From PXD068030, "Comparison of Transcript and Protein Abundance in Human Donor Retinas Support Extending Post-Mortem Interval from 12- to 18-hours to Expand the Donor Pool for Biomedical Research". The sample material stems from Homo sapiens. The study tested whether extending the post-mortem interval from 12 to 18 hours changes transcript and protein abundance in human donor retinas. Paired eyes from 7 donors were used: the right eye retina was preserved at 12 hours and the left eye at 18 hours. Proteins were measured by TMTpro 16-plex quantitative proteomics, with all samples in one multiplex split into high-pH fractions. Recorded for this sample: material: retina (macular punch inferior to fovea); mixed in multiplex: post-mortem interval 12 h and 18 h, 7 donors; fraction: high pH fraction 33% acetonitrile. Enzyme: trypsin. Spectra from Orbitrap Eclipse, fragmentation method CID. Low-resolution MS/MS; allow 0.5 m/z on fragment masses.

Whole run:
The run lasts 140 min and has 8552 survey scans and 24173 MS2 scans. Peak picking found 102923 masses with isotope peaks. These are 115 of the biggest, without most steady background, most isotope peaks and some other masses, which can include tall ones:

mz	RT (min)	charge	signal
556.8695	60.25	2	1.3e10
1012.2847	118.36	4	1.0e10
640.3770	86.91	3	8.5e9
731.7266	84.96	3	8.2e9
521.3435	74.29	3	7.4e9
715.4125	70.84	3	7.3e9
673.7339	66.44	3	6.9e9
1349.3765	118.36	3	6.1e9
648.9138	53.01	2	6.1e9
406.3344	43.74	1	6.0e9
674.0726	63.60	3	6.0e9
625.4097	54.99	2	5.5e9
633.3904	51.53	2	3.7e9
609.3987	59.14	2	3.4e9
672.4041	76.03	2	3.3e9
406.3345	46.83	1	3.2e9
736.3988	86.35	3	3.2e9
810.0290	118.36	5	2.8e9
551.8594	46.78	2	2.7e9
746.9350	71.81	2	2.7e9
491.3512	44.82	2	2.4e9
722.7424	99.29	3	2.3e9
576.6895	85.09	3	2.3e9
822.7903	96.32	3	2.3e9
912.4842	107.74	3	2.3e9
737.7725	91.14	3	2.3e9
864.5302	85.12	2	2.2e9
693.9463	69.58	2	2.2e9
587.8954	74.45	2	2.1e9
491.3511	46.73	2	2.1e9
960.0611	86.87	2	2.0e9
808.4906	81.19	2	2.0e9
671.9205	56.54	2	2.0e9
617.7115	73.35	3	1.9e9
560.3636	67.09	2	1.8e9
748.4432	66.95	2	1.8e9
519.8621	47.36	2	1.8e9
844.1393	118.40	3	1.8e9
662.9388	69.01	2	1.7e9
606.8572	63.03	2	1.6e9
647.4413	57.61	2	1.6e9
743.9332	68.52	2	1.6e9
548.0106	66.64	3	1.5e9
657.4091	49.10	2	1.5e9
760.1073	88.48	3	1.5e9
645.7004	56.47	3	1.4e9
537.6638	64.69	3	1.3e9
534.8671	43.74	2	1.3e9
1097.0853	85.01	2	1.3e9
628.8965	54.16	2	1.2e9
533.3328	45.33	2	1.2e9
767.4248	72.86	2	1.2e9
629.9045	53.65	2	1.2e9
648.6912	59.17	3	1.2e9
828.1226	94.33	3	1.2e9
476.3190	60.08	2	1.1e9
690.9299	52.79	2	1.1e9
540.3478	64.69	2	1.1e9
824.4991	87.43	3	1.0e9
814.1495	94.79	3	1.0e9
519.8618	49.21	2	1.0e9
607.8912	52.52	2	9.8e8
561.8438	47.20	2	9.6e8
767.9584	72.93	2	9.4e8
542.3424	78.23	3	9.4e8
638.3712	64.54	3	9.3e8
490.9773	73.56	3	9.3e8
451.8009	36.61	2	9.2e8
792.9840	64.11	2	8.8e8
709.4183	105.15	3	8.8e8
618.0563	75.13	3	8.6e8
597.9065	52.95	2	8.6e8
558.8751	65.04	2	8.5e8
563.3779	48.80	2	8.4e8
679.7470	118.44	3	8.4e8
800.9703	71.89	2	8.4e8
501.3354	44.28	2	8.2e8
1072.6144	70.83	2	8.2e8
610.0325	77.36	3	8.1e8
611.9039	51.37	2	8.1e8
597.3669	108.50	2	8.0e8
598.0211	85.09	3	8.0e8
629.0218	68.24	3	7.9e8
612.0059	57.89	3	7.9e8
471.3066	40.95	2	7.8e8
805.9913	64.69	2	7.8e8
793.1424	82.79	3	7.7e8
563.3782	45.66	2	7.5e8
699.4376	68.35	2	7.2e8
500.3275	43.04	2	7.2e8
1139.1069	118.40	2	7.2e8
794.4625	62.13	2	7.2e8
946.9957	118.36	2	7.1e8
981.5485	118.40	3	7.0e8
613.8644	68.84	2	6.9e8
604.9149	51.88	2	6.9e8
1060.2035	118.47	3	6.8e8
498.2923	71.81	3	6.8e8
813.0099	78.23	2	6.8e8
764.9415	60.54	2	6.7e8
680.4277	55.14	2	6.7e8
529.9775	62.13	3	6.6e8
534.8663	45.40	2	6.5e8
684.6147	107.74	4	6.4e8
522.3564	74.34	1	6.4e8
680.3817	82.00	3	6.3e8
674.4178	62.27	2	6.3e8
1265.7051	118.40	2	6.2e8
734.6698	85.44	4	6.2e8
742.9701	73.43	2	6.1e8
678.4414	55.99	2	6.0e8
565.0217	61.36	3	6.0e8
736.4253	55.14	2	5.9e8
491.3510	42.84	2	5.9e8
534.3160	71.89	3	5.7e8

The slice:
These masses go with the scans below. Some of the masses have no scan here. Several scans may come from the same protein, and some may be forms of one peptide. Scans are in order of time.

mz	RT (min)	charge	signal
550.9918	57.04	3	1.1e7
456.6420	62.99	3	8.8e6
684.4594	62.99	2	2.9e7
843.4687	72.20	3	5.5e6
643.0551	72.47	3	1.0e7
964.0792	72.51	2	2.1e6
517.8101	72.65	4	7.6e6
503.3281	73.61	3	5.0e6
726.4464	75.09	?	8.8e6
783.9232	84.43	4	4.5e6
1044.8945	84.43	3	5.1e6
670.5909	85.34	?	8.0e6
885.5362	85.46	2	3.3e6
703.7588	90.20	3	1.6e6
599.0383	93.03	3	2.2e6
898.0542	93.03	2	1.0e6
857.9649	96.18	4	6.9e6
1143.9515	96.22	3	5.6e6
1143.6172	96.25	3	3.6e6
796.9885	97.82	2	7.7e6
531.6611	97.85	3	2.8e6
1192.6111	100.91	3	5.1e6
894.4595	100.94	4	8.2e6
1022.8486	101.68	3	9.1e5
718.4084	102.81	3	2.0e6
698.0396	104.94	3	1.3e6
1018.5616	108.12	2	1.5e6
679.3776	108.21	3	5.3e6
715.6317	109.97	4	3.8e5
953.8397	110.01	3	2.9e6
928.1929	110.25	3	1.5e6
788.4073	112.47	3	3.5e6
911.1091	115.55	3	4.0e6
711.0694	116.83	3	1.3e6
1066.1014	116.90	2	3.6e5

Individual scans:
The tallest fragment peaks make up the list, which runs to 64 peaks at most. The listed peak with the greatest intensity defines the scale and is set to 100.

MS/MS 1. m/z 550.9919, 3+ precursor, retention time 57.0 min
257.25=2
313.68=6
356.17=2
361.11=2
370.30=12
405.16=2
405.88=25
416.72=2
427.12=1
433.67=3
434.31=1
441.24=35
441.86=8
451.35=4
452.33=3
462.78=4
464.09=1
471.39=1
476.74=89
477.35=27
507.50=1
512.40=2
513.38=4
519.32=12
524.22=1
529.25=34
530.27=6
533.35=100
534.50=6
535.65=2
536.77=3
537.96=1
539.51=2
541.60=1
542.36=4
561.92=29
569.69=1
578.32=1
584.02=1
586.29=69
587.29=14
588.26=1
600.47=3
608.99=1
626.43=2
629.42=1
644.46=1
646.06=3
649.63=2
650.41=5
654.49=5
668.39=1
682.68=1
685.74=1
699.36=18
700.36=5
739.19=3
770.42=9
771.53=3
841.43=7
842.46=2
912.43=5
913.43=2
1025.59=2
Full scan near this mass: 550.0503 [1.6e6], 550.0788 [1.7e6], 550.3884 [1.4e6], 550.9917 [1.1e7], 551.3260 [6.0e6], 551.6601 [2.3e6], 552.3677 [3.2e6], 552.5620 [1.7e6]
Interpretation: [TMTpro]-AHLLAAALGPAGER
Match probability: 99%
Interpreted peaks: y5 (529.25) | y6 (586.29) | y7 (699.36) | y8 (770.42) | y9 (841.43) | y10 (912.43) | y11 (1025.59) | b3 (626.43) | b3²⁺ (313.68) | b4²⁺ (370.30) | b5²⁺ (405.88) | b6²⁺ (441.24) | b7²⁺ (476.74) | b8²⁺ (533.35) | b9²⁺ (561.92) | b11²⁺ (646.06) | b13²⁺ (739.19) | y5 13C (530.27) | y6 13C (587.29) | y7 13C (700.36) | y8 13C (771.53) | y9 13C (842.46) | y10 13C (913.43)

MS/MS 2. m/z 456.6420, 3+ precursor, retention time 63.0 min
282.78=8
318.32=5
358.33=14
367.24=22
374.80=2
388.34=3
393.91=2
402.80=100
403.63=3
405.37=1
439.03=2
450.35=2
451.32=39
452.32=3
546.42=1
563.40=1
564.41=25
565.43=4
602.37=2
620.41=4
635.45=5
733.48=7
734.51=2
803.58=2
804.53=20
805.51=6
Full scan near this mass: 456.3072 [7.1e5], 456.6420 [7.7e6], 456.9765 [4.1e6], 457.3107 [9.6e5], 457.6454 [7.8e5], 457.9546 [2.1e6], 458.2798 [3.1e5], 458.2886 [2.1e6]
Interpretation: [TMTpro]-TITIALK[TMTpro]
Match probability: 90%
Runners-up: [TMTpro]-TLTLAIK[TMTpro], probability 5%
Interpreted peaks, taking the likeliest candidate: y1 (451.32) | y2 (564.41) | y2²⁺ (282.78) | y3 (635.45) | y3²⁺ (318.32) | y4²⁺ (374.80) | b3 (620.41) | b4 (733.48) | b4²⁺ (367.24) | b5 (804.53) | b5²⁺ (402.80) | b4-H2O²⁺ (358.33) | b6-H2O²⁺ (450.35) | y1 13C (452.32) | y2 13C (565.43) | b4 13C (734.51) | b5 13C (805.51)

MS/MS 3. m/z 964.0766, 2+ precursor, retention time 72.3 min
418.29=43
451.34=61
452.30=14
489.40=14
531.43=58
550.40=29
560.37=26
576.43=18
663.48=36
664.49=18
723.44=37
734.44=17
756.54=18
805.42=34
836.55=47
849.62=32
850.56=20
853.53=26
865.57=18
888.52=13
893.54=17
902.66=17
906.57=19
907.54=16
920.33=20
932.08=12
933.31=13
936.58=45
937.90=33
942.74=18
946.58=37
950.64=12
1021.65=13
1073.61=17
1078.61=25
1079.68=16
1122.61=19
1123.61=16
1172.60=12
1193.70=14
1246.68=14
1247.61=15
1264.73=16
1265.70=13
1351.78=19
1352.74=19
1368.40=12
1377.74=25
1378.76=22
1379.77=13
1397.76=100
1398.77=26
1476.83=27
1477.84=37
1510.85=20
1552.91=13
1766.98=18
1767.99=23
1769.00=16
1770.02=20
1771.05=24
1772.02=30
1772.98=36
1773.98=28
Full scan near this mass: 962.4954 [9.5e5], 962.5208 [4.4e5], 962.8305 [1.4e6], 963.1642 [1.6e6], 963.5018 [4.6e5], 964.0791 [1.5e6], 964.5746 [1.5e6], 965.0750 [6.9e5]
Interpretation: [TMTpro]-ATVSAATATWLVK[TMTpro]
Match probability: 99%
Interpreted peaks: y1 (451.34) | y2 (550.40) | y3 (663.48) | y4 (849.62) | y5 (950.64) | y6 (1021.65) | y7 (1122.61) | y8 (1193.70) | y10 (1351.78) | b3 (576.43) | b5 (734.44) | b6 (805.42) | b7 (906.57) | b9 (1078.61) | b11 (1377.74) | b12 (1476.83) | b7-H2O (888.52) | b10-H2O (1246.68) | y9 or b10 (1264.73) | y1 13C (452.30) | y3 13C (664.49) | y4 13C (850.56) | b9 13C (1079.68) | y7 13C (1123.61) | y10 13C (1352.74) | b11 13C (1378.76)

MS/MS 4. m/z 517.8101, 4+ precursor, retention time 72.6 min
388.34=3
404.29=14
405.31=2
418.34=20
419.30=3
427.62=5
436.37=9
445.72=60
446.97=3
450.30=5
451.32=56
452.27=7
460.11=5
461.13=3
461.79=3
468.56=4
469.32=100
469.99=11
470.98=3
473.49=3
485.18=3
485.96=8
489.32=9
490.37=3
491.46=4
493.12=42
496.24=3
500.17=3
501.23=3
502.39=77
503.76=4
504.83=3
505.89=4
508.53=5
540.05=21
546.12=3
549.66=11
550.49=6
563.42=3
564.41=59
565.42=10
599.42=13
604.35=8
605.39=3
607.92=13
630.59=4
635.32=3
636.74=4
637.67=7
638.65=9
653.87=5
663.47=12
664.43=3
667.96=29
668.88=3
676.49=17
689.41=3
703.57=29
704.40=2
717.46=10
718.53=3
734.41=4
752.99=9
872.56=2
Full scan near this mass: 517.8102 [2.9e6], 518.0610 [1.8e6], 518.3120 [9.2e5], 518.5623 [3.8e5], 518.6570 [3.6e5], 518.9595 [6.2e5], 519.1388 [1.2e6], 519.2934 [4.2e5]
Interpretation: [TMTpro]-WLLHDEVHAVLK[TMTpro]
Match probability: 99%
Interpreted peaks: y1 (451.32) | y2 (564.41) | y3 (663.47) | y4 (734.41) | y5²⁺ (436.37) | y6²⁺ (485.96) | y8²⁺ (607.92) | y9²⁺ (676.49) | b2 (604.35) | b3 (717.46) | b8³⁺ (445.72) | b9²⁺ (703.57) | b9³⁺ (469.32) | b10²⁺ (752.99) | b10³⁺ (502.39) | y1 13C (452.27) | y2 13C (565.42) | b2 13C (605.39) | y3 13C (664.43) | b3 13C (718.53)

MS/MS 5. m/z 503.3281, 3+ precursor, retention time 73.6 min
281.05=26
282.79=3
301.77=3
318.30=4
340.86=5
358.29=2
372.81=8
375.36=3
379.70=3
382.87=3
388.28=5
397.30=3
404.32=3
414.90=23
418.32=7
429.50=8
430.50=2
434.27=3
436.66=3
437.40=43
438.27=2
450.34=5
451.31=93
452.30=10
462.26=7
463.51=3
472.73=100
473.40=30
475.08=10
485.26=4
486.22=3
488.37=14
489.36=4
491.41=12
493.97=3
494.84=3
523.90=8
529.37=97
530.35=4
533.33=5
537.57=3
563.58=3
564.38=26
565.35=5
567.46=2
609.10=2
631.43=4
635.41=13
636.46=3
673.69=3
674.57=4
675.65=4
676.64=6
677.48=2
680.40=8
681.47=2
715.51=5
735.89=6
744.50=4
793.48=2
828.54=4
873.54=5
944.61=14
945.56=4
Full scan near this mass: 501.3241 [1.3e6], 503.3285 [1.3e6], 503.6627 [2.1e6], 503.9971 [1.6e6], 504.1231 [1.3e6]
Interpretation: [TMTpro]-VLNLEALK[TMTpro]
Match probability: 80%
Runners-up: [TMTpro]-LAALAEALK[TMTpro], probability 10%
Interpreted peaks, taking the likeliest candidate: y1 (451.31) | y2 (564.38) | y3 (635.41) | y4²⁺ (382.87) | b1 (404.32) | b3 (631.43) | b4 (744.50) | b5 (873.54) | b5²⁺ (437.40) | b6 (944.61) | b6²⁺ (472.73) | b7²⁺ (529.37) | y1 13C (452.30) | y2 13C (565.35) | y3 13C (636.46) | b6 13C (945.56)

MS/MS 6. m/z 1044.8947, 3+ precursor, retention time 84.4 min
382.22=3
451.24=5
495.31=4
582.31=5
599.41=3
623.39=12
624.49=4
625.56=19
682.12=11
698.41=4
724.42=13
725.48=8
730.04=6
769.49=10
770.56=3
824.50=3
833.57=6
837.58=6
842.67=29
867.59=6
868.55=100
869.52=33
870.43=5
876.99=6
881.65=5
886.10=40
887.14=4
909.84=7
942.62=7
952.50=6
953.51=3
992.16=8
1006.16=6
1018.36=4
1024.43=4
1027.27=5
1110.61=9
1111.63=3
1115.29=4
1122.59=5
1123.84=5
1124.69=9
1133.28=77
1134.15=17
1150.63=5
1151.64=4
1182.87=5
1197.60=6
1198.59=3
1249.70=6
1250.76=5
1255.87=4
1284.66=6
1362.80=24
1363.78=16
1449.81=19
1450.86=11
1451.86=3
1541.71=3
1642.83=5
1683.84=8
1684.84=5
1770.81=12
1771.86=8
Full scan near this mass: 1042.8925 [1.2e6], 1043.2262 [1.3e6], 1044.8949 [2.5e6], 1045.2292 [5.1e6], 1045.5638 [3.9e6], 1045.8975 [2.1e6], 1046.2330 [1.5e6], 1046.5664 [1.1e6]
Interpretation: [TMTpro]-FFVAVPGQVISPQSSSSGTDLTGDK[TMTpro]
Match probability: 99%
Interpreted peaks: y1 (451.24) | y3 (623.39) | y4 (724.42) | y5 (837.58) | y6 (952.50) | y8 (1110.61) | y9 (1197.60) | y10 (1284.66) | y12²⁺ (730.04) | y14 (1683.84) | y14²⁺ (842.67) | y15 (1770.81) | y15²⁺ (886.10) | y16²⁺ (942.62) | y17²⁺ (992.16) | y20²⁺ (1133.28) | y21²⁺ (1182.87) | b2 (599.41) | b3 (698.41) | b4 (769.49) | b5 (868.55) | b8 (1150.63) | b9 (1249.70) | b9²⁺ (625.56) | b10 (1362.80) | b10²⁺ (682.12) | b11 (1449.81) | b14²⁺ (881.65) | b22²⁺ (1255.87) | y14-H2O²⁺ (833.57) | y15-H2O²⁺ (876.99) | y3 13C (624.49) | b4 13C (770.56) | b5 13C (869.52) | y6 13C (953.51) | y8 13C (1111.63) | b8 13C (1151.64) | y9 13C (1198.59) | b9 13C (1250.76) | b10 13C (1363.78) | b11 13C (1450.86) | y14 13C (1684.84) | y15 13C (1771.86)

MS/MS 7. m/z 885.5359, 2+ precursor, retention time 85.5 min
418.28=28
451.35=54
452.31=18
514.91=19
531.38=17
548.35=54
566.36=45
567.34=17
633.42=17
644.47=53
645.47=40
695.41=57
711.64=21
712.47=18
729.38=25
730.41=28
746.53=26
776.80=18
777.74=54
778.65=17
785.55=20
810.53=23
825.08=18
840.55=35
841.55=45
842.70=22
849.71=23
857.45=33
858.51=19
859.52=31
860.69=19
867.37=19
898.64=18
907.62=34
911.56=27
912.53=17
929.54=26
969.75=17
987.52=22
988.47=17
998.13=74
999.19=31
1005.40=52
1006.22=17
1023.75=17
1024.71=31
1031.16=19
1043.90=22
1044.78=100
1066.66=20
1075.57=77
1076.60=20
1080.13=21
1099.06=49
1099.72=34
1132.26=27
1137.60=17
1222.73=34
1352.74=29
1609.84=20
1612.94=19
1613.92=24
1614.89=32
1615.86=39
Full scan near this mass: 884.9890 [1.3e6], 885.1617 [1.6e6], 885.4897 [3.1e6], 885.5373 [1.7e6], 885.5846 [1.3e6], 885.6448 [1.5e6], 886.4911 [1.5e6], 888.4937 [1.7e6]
Interpretation: [TMTpro]-LSQILTDFPK[TMTpro]
Match probability: 99%
Interpreted peaks: y1 (451.35) | y2 (548.35) | y3 (695.41) | y4 (810.53) | y5 (911.56) | y6 (1024.71) | y7 (1137.60) | y9 (1352.74) | b1 (418.28) | b4 (746.53) | b5 (859.52) | b7 (1075.57) | b8 (1222.73) | y2-NH3 (531.38) | b4-NH3 (729.38) | b5-H2O (841.55) | b3 or y8²⁺ (633.42) | y1 13C (452.31) | b5-H2O 13C (842.70) | b5 13C (860.69) | y5 13C (912.53) | b7 13C (1076.60)

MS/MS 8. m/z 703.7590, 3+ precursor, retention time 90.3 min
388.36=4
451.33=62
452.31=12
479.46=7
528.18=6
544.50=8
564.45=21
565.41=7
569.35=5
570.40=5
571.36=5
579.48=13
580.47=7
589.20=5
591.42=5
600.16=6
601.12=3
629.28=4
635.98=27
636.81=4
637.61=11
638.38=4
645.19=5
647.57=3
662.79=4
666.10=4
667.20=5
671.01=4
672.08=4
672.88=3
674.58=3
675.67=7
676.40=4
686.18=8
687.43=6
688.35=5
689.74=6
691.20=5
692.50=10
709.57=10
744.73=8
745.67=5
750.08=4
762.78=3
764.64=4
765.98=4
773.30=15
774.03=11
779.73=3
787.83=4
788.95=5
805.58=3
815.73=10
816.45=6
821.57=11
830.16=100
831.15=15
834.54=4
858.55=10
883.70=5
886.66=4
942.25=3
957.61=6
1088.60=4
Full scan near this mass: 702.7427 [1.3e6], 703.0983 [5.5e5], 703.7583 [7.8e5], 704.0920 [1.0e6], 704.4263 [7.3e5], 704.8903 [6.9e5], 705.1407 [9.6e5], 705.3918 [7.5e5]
Interpretation: [TMTpro]-IGNVGIVMSLEQIK[TMTpro]
Match probability: 99%
Interpreted peaks: y1 (451.33) | y2 (564.45) | y3 (692.50) | y4 (821.57) | b6 (858.55) | b7 (957.61) | b8 (1088.60) | b11²⁺ (709.57) | b12²⁺ (773.30) | b13²⁺ (830.16) | b9-H2O²⁺ (579.48) | b10-H2O²⁺ (635.98) | y1 13C (452.31) | y2 13C (565.41)

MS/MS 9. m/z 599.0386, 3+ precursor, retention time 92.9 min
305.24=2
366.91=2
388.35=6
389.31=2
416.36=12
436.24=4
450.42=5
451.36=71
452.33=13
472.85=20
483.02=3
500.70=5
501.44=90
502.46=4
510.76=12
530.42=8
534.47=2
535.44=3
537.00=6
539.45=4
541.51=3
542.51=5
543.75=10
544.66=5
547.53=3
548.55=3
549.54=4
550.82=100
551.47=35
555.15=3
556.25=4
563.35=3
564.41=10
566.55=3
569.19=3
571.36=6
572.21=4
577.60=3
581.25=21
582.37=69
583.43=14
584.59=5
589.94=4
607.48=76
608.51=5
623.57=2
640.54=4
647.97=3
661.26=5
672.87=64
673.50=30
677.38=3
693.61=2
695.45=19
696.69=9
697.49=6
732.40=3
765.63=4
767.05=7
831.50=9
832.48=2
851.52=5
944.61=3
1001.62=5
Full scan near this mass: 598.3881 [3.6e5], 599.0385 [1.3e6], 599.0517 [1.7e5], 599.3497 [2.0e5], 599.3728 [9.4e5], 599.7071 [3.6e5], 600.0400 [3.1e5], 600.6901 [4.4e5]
Interpretation: [TMTpro]-ADGLAVIGVLMK[TMTpro]
Match probability: 99%
Interpreted peaks: y1 (451.36) | y2 (582.37) | y3 (695.45) | y5 (851.52) | y6²⁺ (483.02) | b4 (661.26) | b5 (732.40) | b6 (831.50) | b6²⁺ (416.36) | b7 (944.61) | b7²⁺ (472.85) | b8 (1001.62) | b8²⁺ (501.44) | b9²⁺ (550.82) | b10²⁺ (607.48) | b11²⁺ (672.87) | y2-H2O (564.41) | b3-H2O (530.42) | y1 13C (452.33) | y2 13C (583.43) | b6 13C (832.48)

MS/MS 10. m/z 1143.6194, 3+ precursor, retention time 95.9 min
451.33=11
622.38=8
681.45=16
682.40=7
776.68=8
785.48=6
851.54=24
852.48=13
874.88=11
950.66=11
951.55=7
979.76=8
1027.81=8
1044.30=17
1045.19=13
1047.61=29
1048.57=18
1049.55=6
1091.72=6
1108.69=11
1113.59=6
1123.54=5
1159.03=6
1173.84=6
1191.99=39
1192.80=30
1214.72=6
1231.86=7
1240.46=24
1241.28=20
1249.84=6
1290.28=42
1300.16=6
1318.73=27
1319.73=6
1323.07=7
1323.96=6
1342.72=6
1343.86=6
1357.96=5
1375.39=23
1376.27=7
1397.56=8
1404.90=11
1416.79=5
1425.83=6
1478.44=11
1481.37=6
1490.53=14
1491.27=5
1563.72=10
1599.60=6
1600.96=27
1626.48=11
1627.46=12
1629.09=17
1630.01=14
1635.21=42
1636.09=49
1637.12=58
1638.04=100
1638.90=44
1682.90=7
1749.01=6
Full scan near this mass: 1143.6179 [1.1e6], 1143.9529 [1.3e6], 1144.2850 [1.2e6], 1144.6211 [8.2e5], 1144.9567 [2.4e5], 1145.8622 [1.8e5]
Interpretation: [TMTpro]-GLFYFDNSFRPVPLEQTYVGITEK[TMTpro]
Match probability: 99%
Interpreted peaks: y1 (451.33) | y3 (681.45) | y5 (851.54) | y6 (950.66) | y7 (1113.59) | y8 (1214.72) | y9 (1342.72) | y18²⁺ (1191.99) | y20²⁺ (1323.07) | b3 (622.38) | b4 (785.48) | b6 (1047.61) | b12²⁺ (874.88) | b15²⁺ (1044.30) | b18²⁺ or y19-H2O²⁺ (1240.46) | y3 13C (682.40) | y5 13C (852.48) | y6 13C (951.55) | b6 13C (1048.57) | y9 13C (1343.86)

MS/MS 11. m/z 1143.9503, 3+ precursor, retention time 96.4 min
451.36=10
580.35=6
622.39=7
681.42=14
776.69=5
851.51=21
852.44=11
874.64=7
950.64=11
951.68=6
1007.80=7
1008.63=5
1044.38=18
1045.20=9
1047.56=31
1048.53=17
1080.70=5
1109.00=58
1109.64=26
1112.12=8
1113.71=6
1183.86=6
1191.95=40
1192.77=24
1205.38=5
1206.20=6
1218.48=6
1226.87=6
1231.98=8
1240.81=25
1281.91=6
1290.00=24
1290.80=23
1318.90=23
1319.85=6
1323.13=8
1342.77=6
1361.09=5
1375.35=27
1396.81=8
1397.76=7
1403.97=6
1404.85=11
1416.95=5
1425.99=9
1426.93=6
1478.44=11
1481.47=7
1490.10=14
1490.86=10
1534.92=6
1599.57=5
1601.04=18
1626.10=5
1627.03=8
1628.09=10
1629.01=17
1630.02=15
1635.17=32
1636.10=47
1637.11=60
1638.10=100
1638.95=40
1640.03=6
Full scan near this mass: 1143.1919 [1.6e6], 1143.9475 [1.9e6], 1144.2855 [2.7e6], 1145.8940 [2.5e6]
Compared with scan 10, the neutral mass is about 0.99 Da heavier. Shared peaks include scan 10's y1, y3, y5, y6, y7, y9, y18²⁺ and y20²⁺.
Interpretation: [TMTpro]-GLFYFDN[Deamidated]SFRPVPLEQTYVGITEK[TMTpro]
Match probability: 80%
Runners-up: another sequence or form, probability 20%
Interpreted peaks: y1 (451.36) | y2 (580.35) | y3 (681.42) | y5 (851.51) | y6 (950.64) | y7 (1113.71) | y9 (1342.77) | y18²⁺ (1191.95) | y20²⁺ (1323.13) | y21²⁺ (1404.85) | y22²⁺ (1478.44) | b3 (622.39) | b6 (1047.56) | b9 (1396.81) | b15²⁺ (1044.38) | b16²⁺ (1109.00) | b19²⁺ (1290.00) | b20²⁺ (1318.90) | b21²⁺ (1375.35) | b22²⁺ (1425.99) | b23²⁺ (1490.10) | b22-H2O²⁺ (1416.95) | b23-H2O²⁺ (1481.47) | b18²⁺ or y19-H2O²⁺ (1240.81) | y5 13C (852.44) | y6 13C (951.68) | b6 13C (1048.53) | b9 13C (1397.76)

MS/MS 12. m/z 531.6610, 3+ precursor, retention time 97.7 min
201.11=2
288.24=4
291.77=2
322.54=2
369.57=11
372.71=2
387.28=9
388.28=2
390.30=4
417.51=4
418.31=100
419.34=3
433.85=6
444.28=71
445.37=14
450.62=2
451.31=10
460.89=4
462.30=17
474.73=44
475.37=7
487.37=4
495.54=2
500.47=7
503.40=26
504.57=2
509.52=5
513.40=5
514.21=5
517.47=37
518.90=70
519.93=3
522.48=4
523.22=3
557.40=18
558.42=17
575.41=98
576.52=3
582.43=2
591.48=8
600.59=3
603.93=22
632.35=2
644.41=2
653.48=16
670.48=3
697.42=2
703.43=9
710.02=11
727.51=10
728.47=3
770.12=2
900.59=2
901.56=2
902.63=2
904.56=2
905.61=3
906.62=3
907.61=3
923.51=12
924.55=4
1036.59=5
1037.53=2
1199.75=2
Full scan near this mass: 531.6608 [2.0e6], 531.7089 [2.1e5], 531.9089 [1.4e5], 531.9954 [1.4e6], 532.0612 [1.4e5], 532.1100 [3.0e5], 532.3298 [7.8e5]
Interpretation: [TMTpro]-VLDAYGLLGVLR
Match probability: 99%
Interpreted peaks: y2 (288.24) | y3 (387.28) | y4 (444.28) | y5 (557.40) | y6 (670.48) | y7 (727.51) | b2 (517.47) | b3 (632.35) | b4 (703.43) | b6 (923.51) | b6²⁺ (462.30) | b7 (1036.59) | b7²⁺ (518.90) | b8²⁺ (575.41) | b9²⁺ (603.93) | b11²⁺ (710.02) | b10²⁺ or y6-NH3 (653.48) | y3 13C (388.28) | y4 13C (445.37) | y7 13C (728.47) | b6 13C (924.55) | b7 13C (1037.53)

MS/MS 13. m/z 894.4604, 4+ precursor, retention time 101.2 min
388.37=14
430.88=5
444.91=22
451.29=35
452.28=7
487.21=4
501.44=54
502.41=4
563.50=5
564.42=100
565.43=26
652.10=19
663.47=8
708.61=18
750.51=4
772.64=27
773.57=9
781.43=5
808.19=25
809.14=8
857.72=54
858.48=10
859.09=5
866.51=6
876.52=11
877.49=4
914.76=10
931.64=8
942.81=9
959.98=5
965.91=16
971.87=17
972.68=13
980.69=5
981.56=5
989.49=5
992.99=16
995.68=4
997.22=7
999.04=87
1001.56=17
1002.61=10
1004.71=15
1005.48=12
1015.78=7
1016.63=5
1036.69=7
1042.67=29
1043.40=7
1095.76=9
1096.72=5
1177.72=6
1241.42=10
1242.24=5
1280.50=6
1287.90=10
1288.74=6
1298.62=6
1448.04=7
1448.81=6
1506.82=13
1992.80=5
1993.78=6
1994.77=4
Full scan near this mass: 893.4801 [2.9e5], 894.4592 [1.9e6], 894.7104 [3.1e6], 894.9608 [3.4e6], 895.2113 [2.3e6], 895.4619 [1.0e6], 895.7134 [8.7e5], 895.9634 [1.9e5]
Interpretation: [TMTpro]-HFADLLPGFLQAVNDSC[Carbamidomethyl]YQNDDSVLK[TMTpro]
Match probability: 99%
Interpreted peaks: y1 (451.29) | y2 (564.42) | y3 (663.47) | y4 (750.51) | y6 (980.69) | y13²⁺ (931.64) | y20²⁺ (1287.90) | b4²⁺ (388.37) | b5²⁺ (444.91) | b6 (1001.56) | b6²⁺ (501.44) | b9²⁺ (652.10) | b10²⁺ (708.61) | b11²⁺ (772.64) | b12²⁺ (808.19) | b13²⁺ (857.72) | b14²⁺ (914.76) | b16²⁺ (1015.78) | b17²⁺ (1095.76) | b19²⁺ (1241.42) | b15²⁺ or y14-H2O²⁺ (971.87) | y1 13C (452.28) | y2 13C (565.43) | b6 13C (1002.61)

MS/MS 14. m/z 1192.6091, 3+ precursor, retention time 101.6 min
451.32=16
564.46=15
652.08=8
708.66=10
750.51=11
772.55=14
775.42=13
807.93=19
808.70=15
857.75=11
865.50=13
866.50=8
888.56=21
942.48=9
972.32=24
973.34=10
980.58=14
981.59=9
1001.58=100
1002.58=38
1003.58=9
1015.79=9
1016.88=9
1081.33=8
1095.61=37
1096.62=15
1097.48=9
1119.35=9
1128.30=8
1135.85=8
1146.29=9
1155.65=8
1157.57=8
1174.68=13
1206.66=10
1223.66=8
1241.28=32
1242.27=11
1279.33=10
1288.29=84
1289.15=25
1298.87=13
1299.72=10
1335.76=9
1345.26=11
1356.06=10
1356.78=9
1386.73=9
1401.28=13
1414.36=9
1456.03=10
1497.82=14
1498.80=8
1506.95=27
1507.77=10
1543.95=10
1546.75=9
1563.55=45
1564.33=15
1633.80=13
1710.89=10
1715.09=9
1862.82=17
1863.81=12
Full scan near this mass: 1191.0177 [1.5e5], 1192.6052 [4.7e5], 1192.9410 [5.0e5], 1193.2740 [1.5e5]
Against scan 13, this peptide measures about 0.99 Da heavier. Recurring here: scan 13's b13²⁺, b16²⁺, b19²⁺, y1, y2, y4, y6 and y20²⁺.
Interpretation: [TMTpro]-HFADLLPGFLQAVNDSC[Carbamidomethyl]YQN[Deamidated]DDSVLK[TMTpro]
Match probability: 95%
Interpreted peaks: y1 (451.32) | y2 (564.46) | y4 (750.51) | y5 (865.50) | y6 (980.58) | y7 (1095.61) | y8 (1223.66) | y9 (1386.73) | y10 (1546.75) | y11 (1633.80) | y13 (1862.82) | y15²⁺ (1016.88) | y16²⁺ (1081.33) | y20²⁺ (1288.29) | y22²⁺ (1401.28) | b4 (775.42) | b5 (888.56) | b6 (1001.58) | b8 (1155.65) | b9²⁺ (652.08) | b10²⁺ (708.66) | b11 (1543.95) | b11²⁺ (772.55) | b12²⁺ (807.93) | b13²⁺ (857.75) | b15²⁺ (972.32) | b16²⁺ (1015.79) | b19²⁺ (1241.28) | b20²⁺ (1298.87) | b21²⁺ (1356.06) | b24²⁺ (1506.95) | b25²⁺ (1563.55) | y8-NH3 (1206.66) | y20-H2O²⁺ (1279.33) | y21-H2O²⁺ (1335.76) | b24-H2O²⁺ (1497.82) | y5 13C (866.50) | b6 13C (1002.58) | y7 13C (1096.62) | y13 13C (1863.81)

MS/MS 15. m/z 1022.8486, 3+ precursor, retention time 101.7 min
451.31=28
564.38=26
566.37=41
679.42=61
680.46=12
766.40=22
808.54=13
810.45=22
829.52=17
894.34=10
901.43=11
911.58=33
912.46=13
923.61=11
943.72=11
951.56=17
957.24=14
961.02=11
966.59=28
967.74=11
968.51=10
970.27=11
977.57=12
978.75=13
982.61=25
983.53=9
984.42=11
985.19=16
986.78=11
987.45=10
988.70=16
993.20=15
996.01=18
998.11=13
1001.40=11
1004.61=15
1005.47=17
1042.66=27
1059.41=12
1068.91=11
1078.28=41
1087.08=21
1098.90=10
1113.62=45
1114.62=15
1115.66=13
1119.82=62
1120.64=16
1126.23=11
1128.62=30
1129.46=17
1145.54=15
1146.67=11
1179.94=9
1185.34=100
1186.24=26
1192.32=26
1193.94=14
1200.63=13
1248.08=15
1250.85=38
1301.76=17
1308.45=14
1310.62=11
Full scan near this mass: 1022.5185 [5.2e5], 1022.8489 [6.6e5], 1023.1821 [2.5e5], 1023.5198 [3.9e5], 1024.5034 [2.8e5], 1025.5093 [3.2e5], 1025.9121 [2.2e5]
Interpretation: [TMTpro]-GQLYSLFSTGC[Carbamidomethyl]C[Carbamidomethyl]LEYATMLDK[TMTpro] selected as M+1
Match probability: 99%
Interpreted peaks: y1 (451.31) | y2 (566.37) | y3 (679.42) | y4 (810.45) | y5 (911.58) | y6 (982.61) | y7 (1145.54) | b4 (766.40) | b6 (966.59) | b7 (1113.62) | b8 (1200.63) | b9 (1301.76) | b14²⁺ (961.02) | b15²⁺ (1042.66) | b16²⁺ (1078.28) | b19²⁺ (1250.85) | b17-H2O²⁺ (1119.82) | b18-H2O²⁺ (1185.34) | b17²⁺ or y7-NH3 (1128.62) | y3 13C (680.46) | y5 13C (912.46) | b6 13C (967.74) | y6 13C (983.53) | b7 13C (1114.62) | y7 13C (1146.67)

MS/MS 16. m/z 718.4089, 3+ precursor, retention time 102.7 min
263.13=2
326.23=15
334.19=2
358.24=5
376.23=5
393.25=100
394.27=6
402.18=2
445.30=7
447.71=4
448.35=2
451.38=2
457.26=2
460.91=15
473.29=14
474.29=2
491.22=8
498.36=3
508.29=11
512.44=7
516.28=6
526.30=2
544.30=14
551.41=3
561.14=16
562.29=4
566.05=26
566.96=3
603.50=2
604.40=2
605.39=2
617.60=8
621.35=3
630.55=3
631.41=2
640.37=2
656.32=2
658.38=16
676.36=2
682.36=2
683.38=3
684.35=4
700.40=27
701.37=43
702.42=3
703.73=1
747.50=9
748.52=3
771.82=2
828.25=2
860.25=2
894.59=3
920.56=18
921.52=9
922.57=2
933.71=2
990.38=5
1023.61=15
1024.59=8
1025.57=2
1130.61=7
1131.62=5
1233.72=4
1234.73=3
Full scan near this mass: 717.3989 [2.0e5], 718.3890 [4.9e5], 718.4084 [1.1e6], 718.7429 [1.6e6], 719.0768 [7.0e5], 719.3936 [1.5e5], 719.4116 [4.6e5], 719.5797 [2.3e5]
Interpretation: [TMTpro]-FVPVFEPLPPQYFIR
Match probability: 80%
Runners-up: another sequence or form, probability 20%
Interpreted peaks: y7 (920.56) | y7²⁺ (460.91) | y9 (1130.61) | y9²⁺ (566.05) | b2 (551.41) | b4 (747.50) | b5 (894.59) | b6 (1023.61) | b7²⁺ (561.14) | b8 (1233.72) | b8²⁺ (617.60) | y10-H2O²⁺ (621.35) | b4 13C (748.52) | y7 13C (921.52) | b6 13C (1024.59) | y9 13C (1131.62) | b8 13C (1234.73)

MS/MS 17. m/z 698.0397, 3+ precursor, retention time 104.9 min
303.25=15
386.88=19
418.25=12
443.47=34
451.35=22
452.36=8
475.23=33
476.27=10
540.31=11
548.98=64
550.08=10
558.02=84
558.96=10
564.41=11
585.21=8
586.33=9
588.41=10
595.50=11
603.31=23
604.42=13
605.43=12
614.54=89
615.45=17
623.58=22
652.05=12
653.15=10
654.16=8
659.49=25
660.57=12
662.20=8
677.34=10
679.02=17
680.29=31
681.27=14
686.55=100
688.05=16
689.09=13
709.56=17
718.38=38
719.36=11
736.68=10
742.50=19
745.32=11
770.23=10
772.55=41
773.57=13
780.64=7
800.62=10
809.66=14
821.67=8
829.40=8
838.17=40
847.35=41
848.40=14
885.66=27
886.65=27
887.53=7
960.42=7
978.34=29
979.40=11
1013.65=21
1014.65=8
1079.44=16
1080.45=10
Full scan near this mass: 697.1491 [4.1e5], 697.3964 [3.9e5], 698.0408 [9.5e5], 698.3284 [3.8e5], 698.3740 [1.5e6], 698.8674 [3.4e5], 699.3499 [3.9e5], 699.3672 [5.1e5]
Interpretation: [TMTpro]-VIAALLQTMEDQGN[Deamidated]QR
Match probability: 85%
Runners-up: [TMTpro]-VIAALLQTMEDQGNQ[Deamidated]R, probability 15%
Interpreted peaks, taking the likeliest candidate: y2 (303.25) | y3 (418.25) | y4 (475.23) | y5 (603.31) | y6 (718.38) | y7 (847.35) | y8 (978.34) | y9 (1079.44) | y9²⁺ (540.31) | b3 (588.41) | b4 (659.49) | b5 (772.55) | b6 (885.66) | b6²⁺ (443.47) | b7 (1013.65) | b8²⁺ (558.02) | b9²⁺ (623.58) | b10²⁺ (688.05) | b12²⁺ (809.66) | b13²⁺ (838.17) | y5-NH3 (586.33) | y7-H2O (829.40) | y8-H2O (960.42) | b8-H2O²⁺ (548.98) | b9-H2O²⁺ (614.54) | b12-H2O²⁺ (800.62) | y4 13C (476.27) | b4 13C (660.57) | y6 13C (719.36) | b5 13C (773.57) | y7 13C (848.40) | y8 13C (979.40) | b7 13C (1014.65) | y9 13C (1080.45)

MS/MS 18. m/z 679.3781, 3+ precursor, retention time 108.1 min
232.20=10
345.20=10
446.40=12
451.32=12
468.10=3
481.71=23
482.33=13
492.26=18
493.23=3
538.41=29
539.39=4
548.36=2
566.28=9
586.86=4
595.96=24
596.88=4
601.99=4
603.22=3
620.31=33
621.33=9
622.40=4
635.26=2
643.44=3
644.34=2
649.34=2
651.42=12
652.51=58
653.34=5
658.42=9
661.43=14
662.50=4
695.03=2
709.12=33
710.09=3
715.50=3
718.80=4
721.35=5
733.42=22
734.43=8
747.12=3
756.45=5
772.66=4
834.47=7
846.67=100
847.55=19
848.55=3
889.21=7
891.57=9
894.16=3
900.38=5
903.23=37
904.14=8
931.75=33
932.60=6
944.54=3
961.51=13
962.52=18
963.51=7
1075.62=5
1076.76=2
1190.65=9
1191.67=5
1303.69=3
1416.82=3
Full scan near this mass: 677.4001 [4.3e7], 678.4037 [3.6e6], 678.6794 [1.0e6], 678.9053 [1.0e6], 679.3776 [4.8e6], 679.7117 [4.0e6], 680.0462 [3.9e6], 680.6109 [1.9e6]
Interpretation: [TMTpro]-WTELGALDILQM[Oxidation]LGR
Match probability: 99%
Interpreted peaks: y2 (232.20) | y3 (345.20) | y4 (492.26) | y5 (620.31) | y6 (733.42) | y8 (961.51) | y11²⁺ (601.99) | y12²⁺ (658.42) | b3 (721.35) | b4 (834.47) | b5 (891.57) | b5²⁺ (446.40) | b6 (962.52) | b7 (1075.62) | b8 (1190.65) | b8²⁺ (595.96) | b9 (1303.69) | b9²⁺ (652.51) | b10 (1416.82) | b10²⁺ (709.12) | b12²⁺ (846.67) | b13²⁺ (903.23) | b14²⁺ (931.75) | y12-H2O²⁺ (649.34) | b8-H2O²⁺ (586.86) | b9-H2O²⁺ (643.44) | b13-H2O²⁺ (894.16) | y8²⁺ or b6²⁺ (481.71) | y4 13C (493.23) | y5 13C (621.33) | y6 13C (734.43) | b6 13C (963.51) | b7 13C (1076.76) | b8 13C (1191.67)

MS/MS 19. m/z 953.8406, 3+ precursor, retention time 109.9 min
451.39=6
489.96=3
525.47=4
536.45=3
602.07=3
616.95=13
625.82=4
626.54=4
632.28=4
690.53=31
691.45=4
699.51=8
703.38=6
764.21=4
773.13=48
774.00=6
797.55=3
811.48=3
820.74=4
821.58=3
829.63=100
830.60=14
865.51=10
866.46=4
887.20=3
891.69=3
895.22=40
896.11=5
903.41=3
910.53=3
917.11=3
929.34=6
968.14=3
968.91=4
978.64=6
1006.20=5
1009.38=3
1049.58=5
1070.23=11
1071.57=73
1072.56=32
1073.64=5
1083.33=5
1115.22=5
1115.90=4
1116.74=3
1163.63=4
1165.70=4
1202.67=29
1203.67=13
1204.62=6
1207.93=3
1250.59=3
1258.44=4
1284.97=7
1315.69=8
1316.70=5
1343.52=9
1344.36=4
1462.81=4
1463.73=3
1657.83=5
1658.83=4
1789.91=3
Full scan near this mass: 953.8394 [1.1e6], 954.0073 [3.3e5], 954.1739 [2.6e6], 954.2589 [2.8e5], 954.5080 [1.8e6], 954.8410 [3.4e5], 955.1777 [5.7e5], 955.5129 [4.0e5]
Interpretation: [TMTpro]-FQDAVLANSFFIMPATVADATAVR
Match probability: 99%
Interpreted peaks: y6 (632.28) | y7 (703.38) | y9 (903.41) | y11 (1071.57) | y11²⁺ (536.45) | y12 (1202.67) | y12²⁺ (602.07) | y13 (1315.69) | y14 (1462.81) | y21²⁺ (1083.33) | b5 (865.51) | b6 (978.64) | b7 (1049.58) | b8 (1163.63) | b9 (1250.59) | b10²⁺ (699.51) | b11²⁺ (773.13) | b12 (1657.83) | b12²⁺ (829.63) | b13²⁺ (895.22) | b23²⁺ (1343.52) | b9-H2O²⁺ (616.95) | b17-H2O²⁺ (1070.23) | b5 13C (866.46) | y11 13C (1072.56) | y12 13C (1203.67) | y13 13C (1316.70) | y14 13C (1463.73) | b12 13C (1658.83)

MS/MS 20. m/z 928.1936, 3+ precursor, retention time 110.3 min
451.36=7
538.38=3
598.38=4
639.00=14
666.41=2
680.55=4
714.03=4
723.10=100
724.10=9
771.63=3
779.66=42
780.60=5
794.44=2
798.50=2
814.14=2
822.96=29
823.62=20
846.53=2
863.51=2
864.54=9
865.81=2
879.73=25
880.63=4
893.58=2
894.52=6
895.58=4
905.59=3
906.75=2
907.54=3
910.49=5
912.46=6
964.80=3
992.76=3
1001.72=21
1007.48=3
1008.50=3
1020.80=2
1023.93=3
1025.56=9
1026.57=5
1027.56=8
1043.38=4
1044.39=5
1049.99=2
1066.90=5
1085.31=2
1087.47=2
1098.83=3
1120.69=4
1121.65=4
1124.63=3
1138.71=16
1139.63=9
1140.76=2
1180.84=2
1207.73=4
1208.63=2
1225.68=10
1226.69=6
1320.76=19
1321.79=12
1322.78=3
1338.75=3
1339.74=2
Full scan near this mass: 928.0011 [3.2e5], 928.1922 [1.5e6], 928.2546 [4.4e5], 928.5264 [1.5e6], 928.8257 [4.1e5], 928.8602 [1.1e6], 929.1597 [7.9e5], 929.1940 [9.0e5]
Interpretation: NAAQELATLLLSLPAPASVQQQSK[TMTpro]
Match probability: 99%
Interpreted peaks: y1 (451.36) | y2 (538.38) | y3 (666.41) | y4 (794.44) | y9²⁺ (639.00) | y11²⁺ (723.10) | y12²⁺ (779.66) | y13²⁺ (822.96) | y14²⁺ (879.73) | y16²⁺ (992.76) | b9 (912.46) | b10 (1025.56) | b11 (1138.71) | b12 (1225.68) | b13 (1338.75) | b9-H2O (894.52) | b11-H2O (1120.69) | b13-H2O (1320.76) | b9-H2O 13C (895.58) | b10 13C (1026.57) | b11 13C (1139.63) | b12 13C (1226.69) | b13-H2O 13C (1321.79) | b13 13C (1339.74)

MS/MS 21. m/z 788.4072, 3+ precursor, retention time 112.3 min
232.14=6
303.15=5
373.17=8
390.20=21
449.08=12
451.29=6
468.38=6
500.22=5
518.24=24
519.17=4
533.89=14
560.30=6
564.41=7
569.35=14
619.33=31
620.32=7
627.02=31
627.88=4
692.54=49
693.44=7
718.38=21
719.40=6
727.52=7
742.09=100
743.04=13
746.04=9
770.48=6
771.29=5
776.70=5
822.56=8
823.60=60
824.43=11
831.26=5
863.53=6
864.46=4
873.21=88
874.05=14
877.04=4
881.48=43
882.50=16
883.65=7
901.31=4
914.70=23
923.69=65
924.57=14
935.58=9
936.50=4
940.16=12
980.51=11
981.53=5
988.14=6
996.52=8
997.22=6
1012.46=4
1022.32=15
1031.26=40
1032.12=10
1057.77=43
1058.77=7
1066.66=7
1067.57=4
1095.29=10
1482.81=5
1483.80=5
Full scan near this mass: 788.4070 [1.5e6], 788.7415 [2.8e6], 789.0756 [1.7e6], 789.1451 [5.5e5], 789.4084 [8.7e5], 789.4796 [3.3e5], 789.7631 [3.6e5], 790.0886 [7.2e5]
Interpretation: [TMTpro]-LEGFALMADMVYVTQSAGR
Match probability: 99%
Interpreted peaks: y2 (232.14) | y3 (303.15) | y4 (390.20) | y5 (518.24) | y6 (619.33) | y7 (718.38) | y8 (881.48) | y9 (980.51) | b5 (822.56) | b6 (935.58) | b7²⁺ (533.89) | b8²⁺ (569.35) | b9²⁺ (627.02) | b10²⁺ (692.54) | b11 (1482.81) | b11²⁺ (742.09) | b12²⁺ (823.60) | b13²⁺ (873.21) | b14²⁺ (923.69) | b16²⁺ (1031.26) | b18²⁺ (1095.29) | y4-NH3 (373.17) | y5-H2O (500.22) | b14-H2O²⁺ (914.70) | b17-H2O²⁺ (1057.77) | y5 13C (519.17) | y6 13C (620.32) | y7 13C (719.40) | y8 13C (882.50) | b6 13C (936.50) | y9 13C (981.53) | b11 13C (1483.80)

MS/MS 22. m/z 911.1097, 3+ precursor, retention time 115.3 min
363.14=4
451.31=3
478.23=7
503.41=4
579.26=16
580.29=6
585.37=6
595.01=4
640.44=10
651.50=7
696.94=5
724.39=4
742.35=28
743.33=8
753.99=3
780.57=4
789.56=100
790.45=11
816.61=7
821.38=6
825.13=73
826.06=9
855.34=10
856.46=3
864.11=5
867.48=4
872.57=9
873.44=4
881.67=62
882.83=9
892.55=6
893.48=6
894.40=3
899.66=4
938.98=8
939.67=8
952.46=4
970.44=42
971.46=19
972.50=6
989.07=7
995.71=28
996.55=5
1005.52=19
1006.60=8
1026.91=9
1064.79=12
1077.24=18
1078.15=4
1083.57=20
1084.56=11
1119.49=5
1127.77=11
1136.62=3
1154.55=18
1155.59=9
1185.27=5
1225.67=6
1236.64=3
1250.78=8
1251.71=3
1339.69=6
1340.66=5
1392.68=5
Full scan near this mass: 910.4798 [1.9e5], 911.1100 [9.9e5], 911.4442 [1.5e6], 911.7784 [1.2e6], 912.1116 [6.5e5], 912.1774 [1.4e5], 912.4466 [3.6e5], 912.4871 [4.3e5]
Interpretation: [TMTpro]-NWSEAINC[Carbamidomethyl]LNAAIDIYTDMGR
Match probability: 99%
Interpreted peaks: y3 (363.14) | y4 (478.23) | y5 (579.26) | y6 (742.35) | y7 (855.34) | y8 (970.44) | y9 (1083.57) | y10 (1154.55) | y11 (1225.67) | y12 (1339.69) | y15²⁺ (864.11) | b4 (821.38) | b5 (892.55) | b6 (1005.52) | b7 (1119.49) | b8²⁺ (640.44) | b9 (1392.68) | b10²⁺ (753.99) | b11²⁺ (789.56) | b12²⁺ (825.13) | b13²⁺ (881.67) | b14²⁺ (938.98) | b15²⁺ (995.71) | b16²⁺ (1077.24) | b17²⁺ (1127.77) | b18²⁺ (1185.27) | b19²⁺ (1250.78) | y6-H2O (724.39) | y8-H2O (952.46) | b13-H2O²⁺ (872.57) | y5 13C (580.29) | y6 13C (743.33) | y7 13C (856.46) | y8 13C (971.46) | b6 13C (1006.60) | y9 13C (1084.56) | y10 13C (1155.59) | y12 13C (1340.66)

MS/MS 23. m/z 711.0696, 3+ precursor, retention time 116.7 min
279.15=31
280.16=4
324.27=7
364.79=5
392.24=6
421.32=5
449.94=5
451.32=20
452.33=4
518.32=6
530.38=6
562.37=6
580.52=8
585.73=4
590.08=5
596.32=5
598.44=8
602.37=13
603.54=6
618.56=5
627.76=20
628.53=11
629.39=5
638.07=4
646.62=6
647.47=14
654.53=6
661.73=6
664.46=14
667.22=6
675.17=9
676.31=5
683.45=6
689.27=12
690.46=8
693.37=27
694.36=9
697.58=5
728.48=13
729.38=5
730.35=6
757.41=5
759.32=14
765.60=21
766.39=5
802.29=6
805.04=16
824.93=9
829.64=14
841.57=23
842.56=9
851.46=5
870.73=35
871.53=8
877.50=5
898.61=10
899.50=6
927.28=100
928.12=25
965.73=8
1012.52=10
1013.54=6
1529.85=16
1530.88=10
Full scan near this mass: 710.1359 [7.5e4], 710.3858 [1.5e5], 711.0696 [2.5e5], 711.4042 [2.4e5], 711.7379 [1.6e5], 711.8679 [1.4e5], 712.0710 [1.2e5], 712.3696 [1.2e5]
Interpretation: [TMTpro]-VNPILGPQMFQPILPY
Match probability: 99%
Interpreted peaks: y2 (279.15) | y3 (392.24) | y5 (602.37) | y6 (730.35) | y7 (877.50) | b2 (518.32) | b4 (728.48) | b5 (841.57) | b6 (898.61) | b8²⁺ (562.37) | b9²⁺ (627.76) | b11 (1529.85) | b11²⁺ (765.60) | b13²⁺ (870.73) | b14²⁺ (927.28) | b3-NH3 (598.44) | b12-H2O²⁺ (805.04) | y5 13C (603.54) | b4 13C (729.38) | b5 13C (842.56) | b6 13C (899.50) | b11 13C (1530.88)

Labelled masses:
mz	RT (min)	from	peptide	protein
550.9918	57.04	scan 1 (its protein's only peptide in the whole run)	[TMTpro]-AHLLAAALGPAGER	KBTBD11 (rests on one peptide)
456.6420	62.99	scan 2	[TMTpro]-TITIALK[TMTpro]	SYNJ1 (or a close relative)
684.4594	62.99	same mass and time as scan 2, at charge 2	[TMTpro]-TITIALK[TMTpro]	SYNJ1 (or a close relative)
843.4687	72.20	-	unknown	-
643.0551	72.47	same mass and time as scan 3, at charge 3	[TMTpro]-ATVSAATATWLVK[TMTpro]	RUSF1
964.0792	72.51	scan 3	[TMTpro]-ATVSAATATWLVK[TMTpro]	RUSF1
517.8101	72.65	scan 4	[TMTpro]-WLLHDEVHAVLK[TMTpro]	ROGDI
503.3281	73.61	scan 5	[TMTpro]-VLNLEALK[TMTpro] (uncertain)	-
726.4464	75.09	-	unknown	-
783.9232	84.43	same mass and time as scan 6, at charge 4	[TMTpro]-FFVAVPGQVISPQSSSSGTDLTGDK[TMTpro]	SPAG9
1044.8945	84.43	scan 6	[TMTpro]-FFVAVPGQVISPQSSSSGTDLTGDK[TMTpro]	SPAG9
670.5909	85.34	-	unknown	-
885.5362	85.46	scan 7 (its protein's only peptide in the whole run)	[TMTpro]-LSQILTDFPK[TMTpro]	GTPBP4 (rests on one peptide)
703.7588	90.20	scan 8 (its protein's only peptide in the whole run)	[TMTpro]-IGNVGIVMSLEQIK[TMTpro]	WDR19 (rests on one peptide)
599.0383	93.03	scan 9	[TMTpro]-ADGLAVIGVLMK[TMTpro]	CA1
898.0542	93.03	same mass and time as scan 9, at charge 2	[TMTpro]-ADGLAVIGVLMK[TMTpro]	CA1
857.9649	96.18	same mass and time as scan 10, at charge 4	[TMTpro]-GLFYFDNSFRPVPLEQTYVGITEK[TMTpro]	SNRNP200
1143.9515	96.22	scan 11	[TMTpro]-GLFYFDN[Deamidated]SFRPVPLEQTYVGITEK[TMTpro] (uncertain)	SNRNP200, if the peptide is right
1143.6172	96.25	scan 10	[TMTpro]-GLFYFDNSFRPVPLEQTYVGITEK[TMTpro]	SNRNP200
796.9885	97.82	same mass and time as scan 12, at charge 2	[TMTpro]-VLDAYGLLGVLR	SYNJ1
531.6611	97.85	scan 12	[TMTpro]-VLDAYGLLGVLR	SYNJ1
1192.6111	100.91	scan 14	[TMTpro]-HFADLLPGFLQAVNDSC[Carbamidomethyl]YQN[Deamidated]DDSVLK[TMTpro]	IPO5
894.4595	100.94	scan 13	[TMTpro]-HFADLLPGFLQAVNDSC[Carbamidomethyl]YQNDDSVLK[TMTpro]	IPO5
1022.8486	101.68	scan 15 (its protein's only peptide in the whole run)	[TMTpro]-GQLYSLFSTGC[Carbamidomethyl]C[Carbamidomethyl]LEYATMLDK[TMTpro] selected as M+1	PGAP1 (rests on one peptide)
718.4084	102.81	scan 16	[TMTpro]-FVPVFEPLPPQYFIR (uncertain)	SNRNP200, if the peptide is right
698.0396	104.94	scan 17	[TMTpro]-VIAALLQTMEDQGN[Deamidated]QR (site uncertain)	IPO5
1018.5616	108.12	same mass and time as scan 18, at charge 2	[TMTpro]-WTELGALDILQM[Oxidation]LGR	SNRNP200
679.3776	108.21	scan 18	[TMTpro]-WTELGALDILQM[Oxidation]LGR	SNRNP200
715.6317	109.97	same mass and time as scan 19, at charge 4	[TMTpro]-FQDAVLANSFFIMPATVADATAVR	UBR4
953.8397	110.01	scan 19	[TMTpro]-FQDAVLANSFFIMPATVADATAVR	UBR4
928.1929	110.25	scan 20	NAAQELATLLLSLPAPASVQQQSK[TMTpro]	UBR4
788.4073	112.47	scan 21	[TMTpro]-LEGFALMADMVYVTQSAGR	SNRNP200
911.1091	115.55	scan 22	[TMTpro]-NWSEAINC[Carbamidomethyl]LNAAIDIYTDMGR	a variant or close relative of NAPA
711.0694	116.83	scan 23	[TMTpro]-VNPILGPQMFQPILPY	IPO11
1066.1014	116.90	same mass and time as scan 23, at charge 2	[TMTpro]-VNPILGPQMFQPILPY	IPO11

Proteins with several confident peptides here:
- Scans 2 and 12: 2 peptides of Synaptojanin-1 (SYNJ1, O43426). These scans cover residues 56-67 and 963-969 of its 1573 residues. 1 of the peptides could also come from a close relative.
- Scans 10, 18 and 21: 3 peptides of U5 small nuclear ribonucleoprotein 200 kDa helicase (SNRNP200, O75643). These scans cover residues 672-695, 841-855 and 1072-1090 of its 2136 residues. Scans 11 and 16 may belong here too.
- Scans 13, 14 and 17: 2 peptides of Importin-5 (IPO5, O00410). These scans cover residues 213-238 and 442-457 of its 1097 residues.
- Scans 19 and 20: 2 peptides of E3 ubiquitin-protein ligase UBR4 (UBR4, Q5T4S7). These scans cover residues 273-296 and 2503-2526 of its 5183 residues.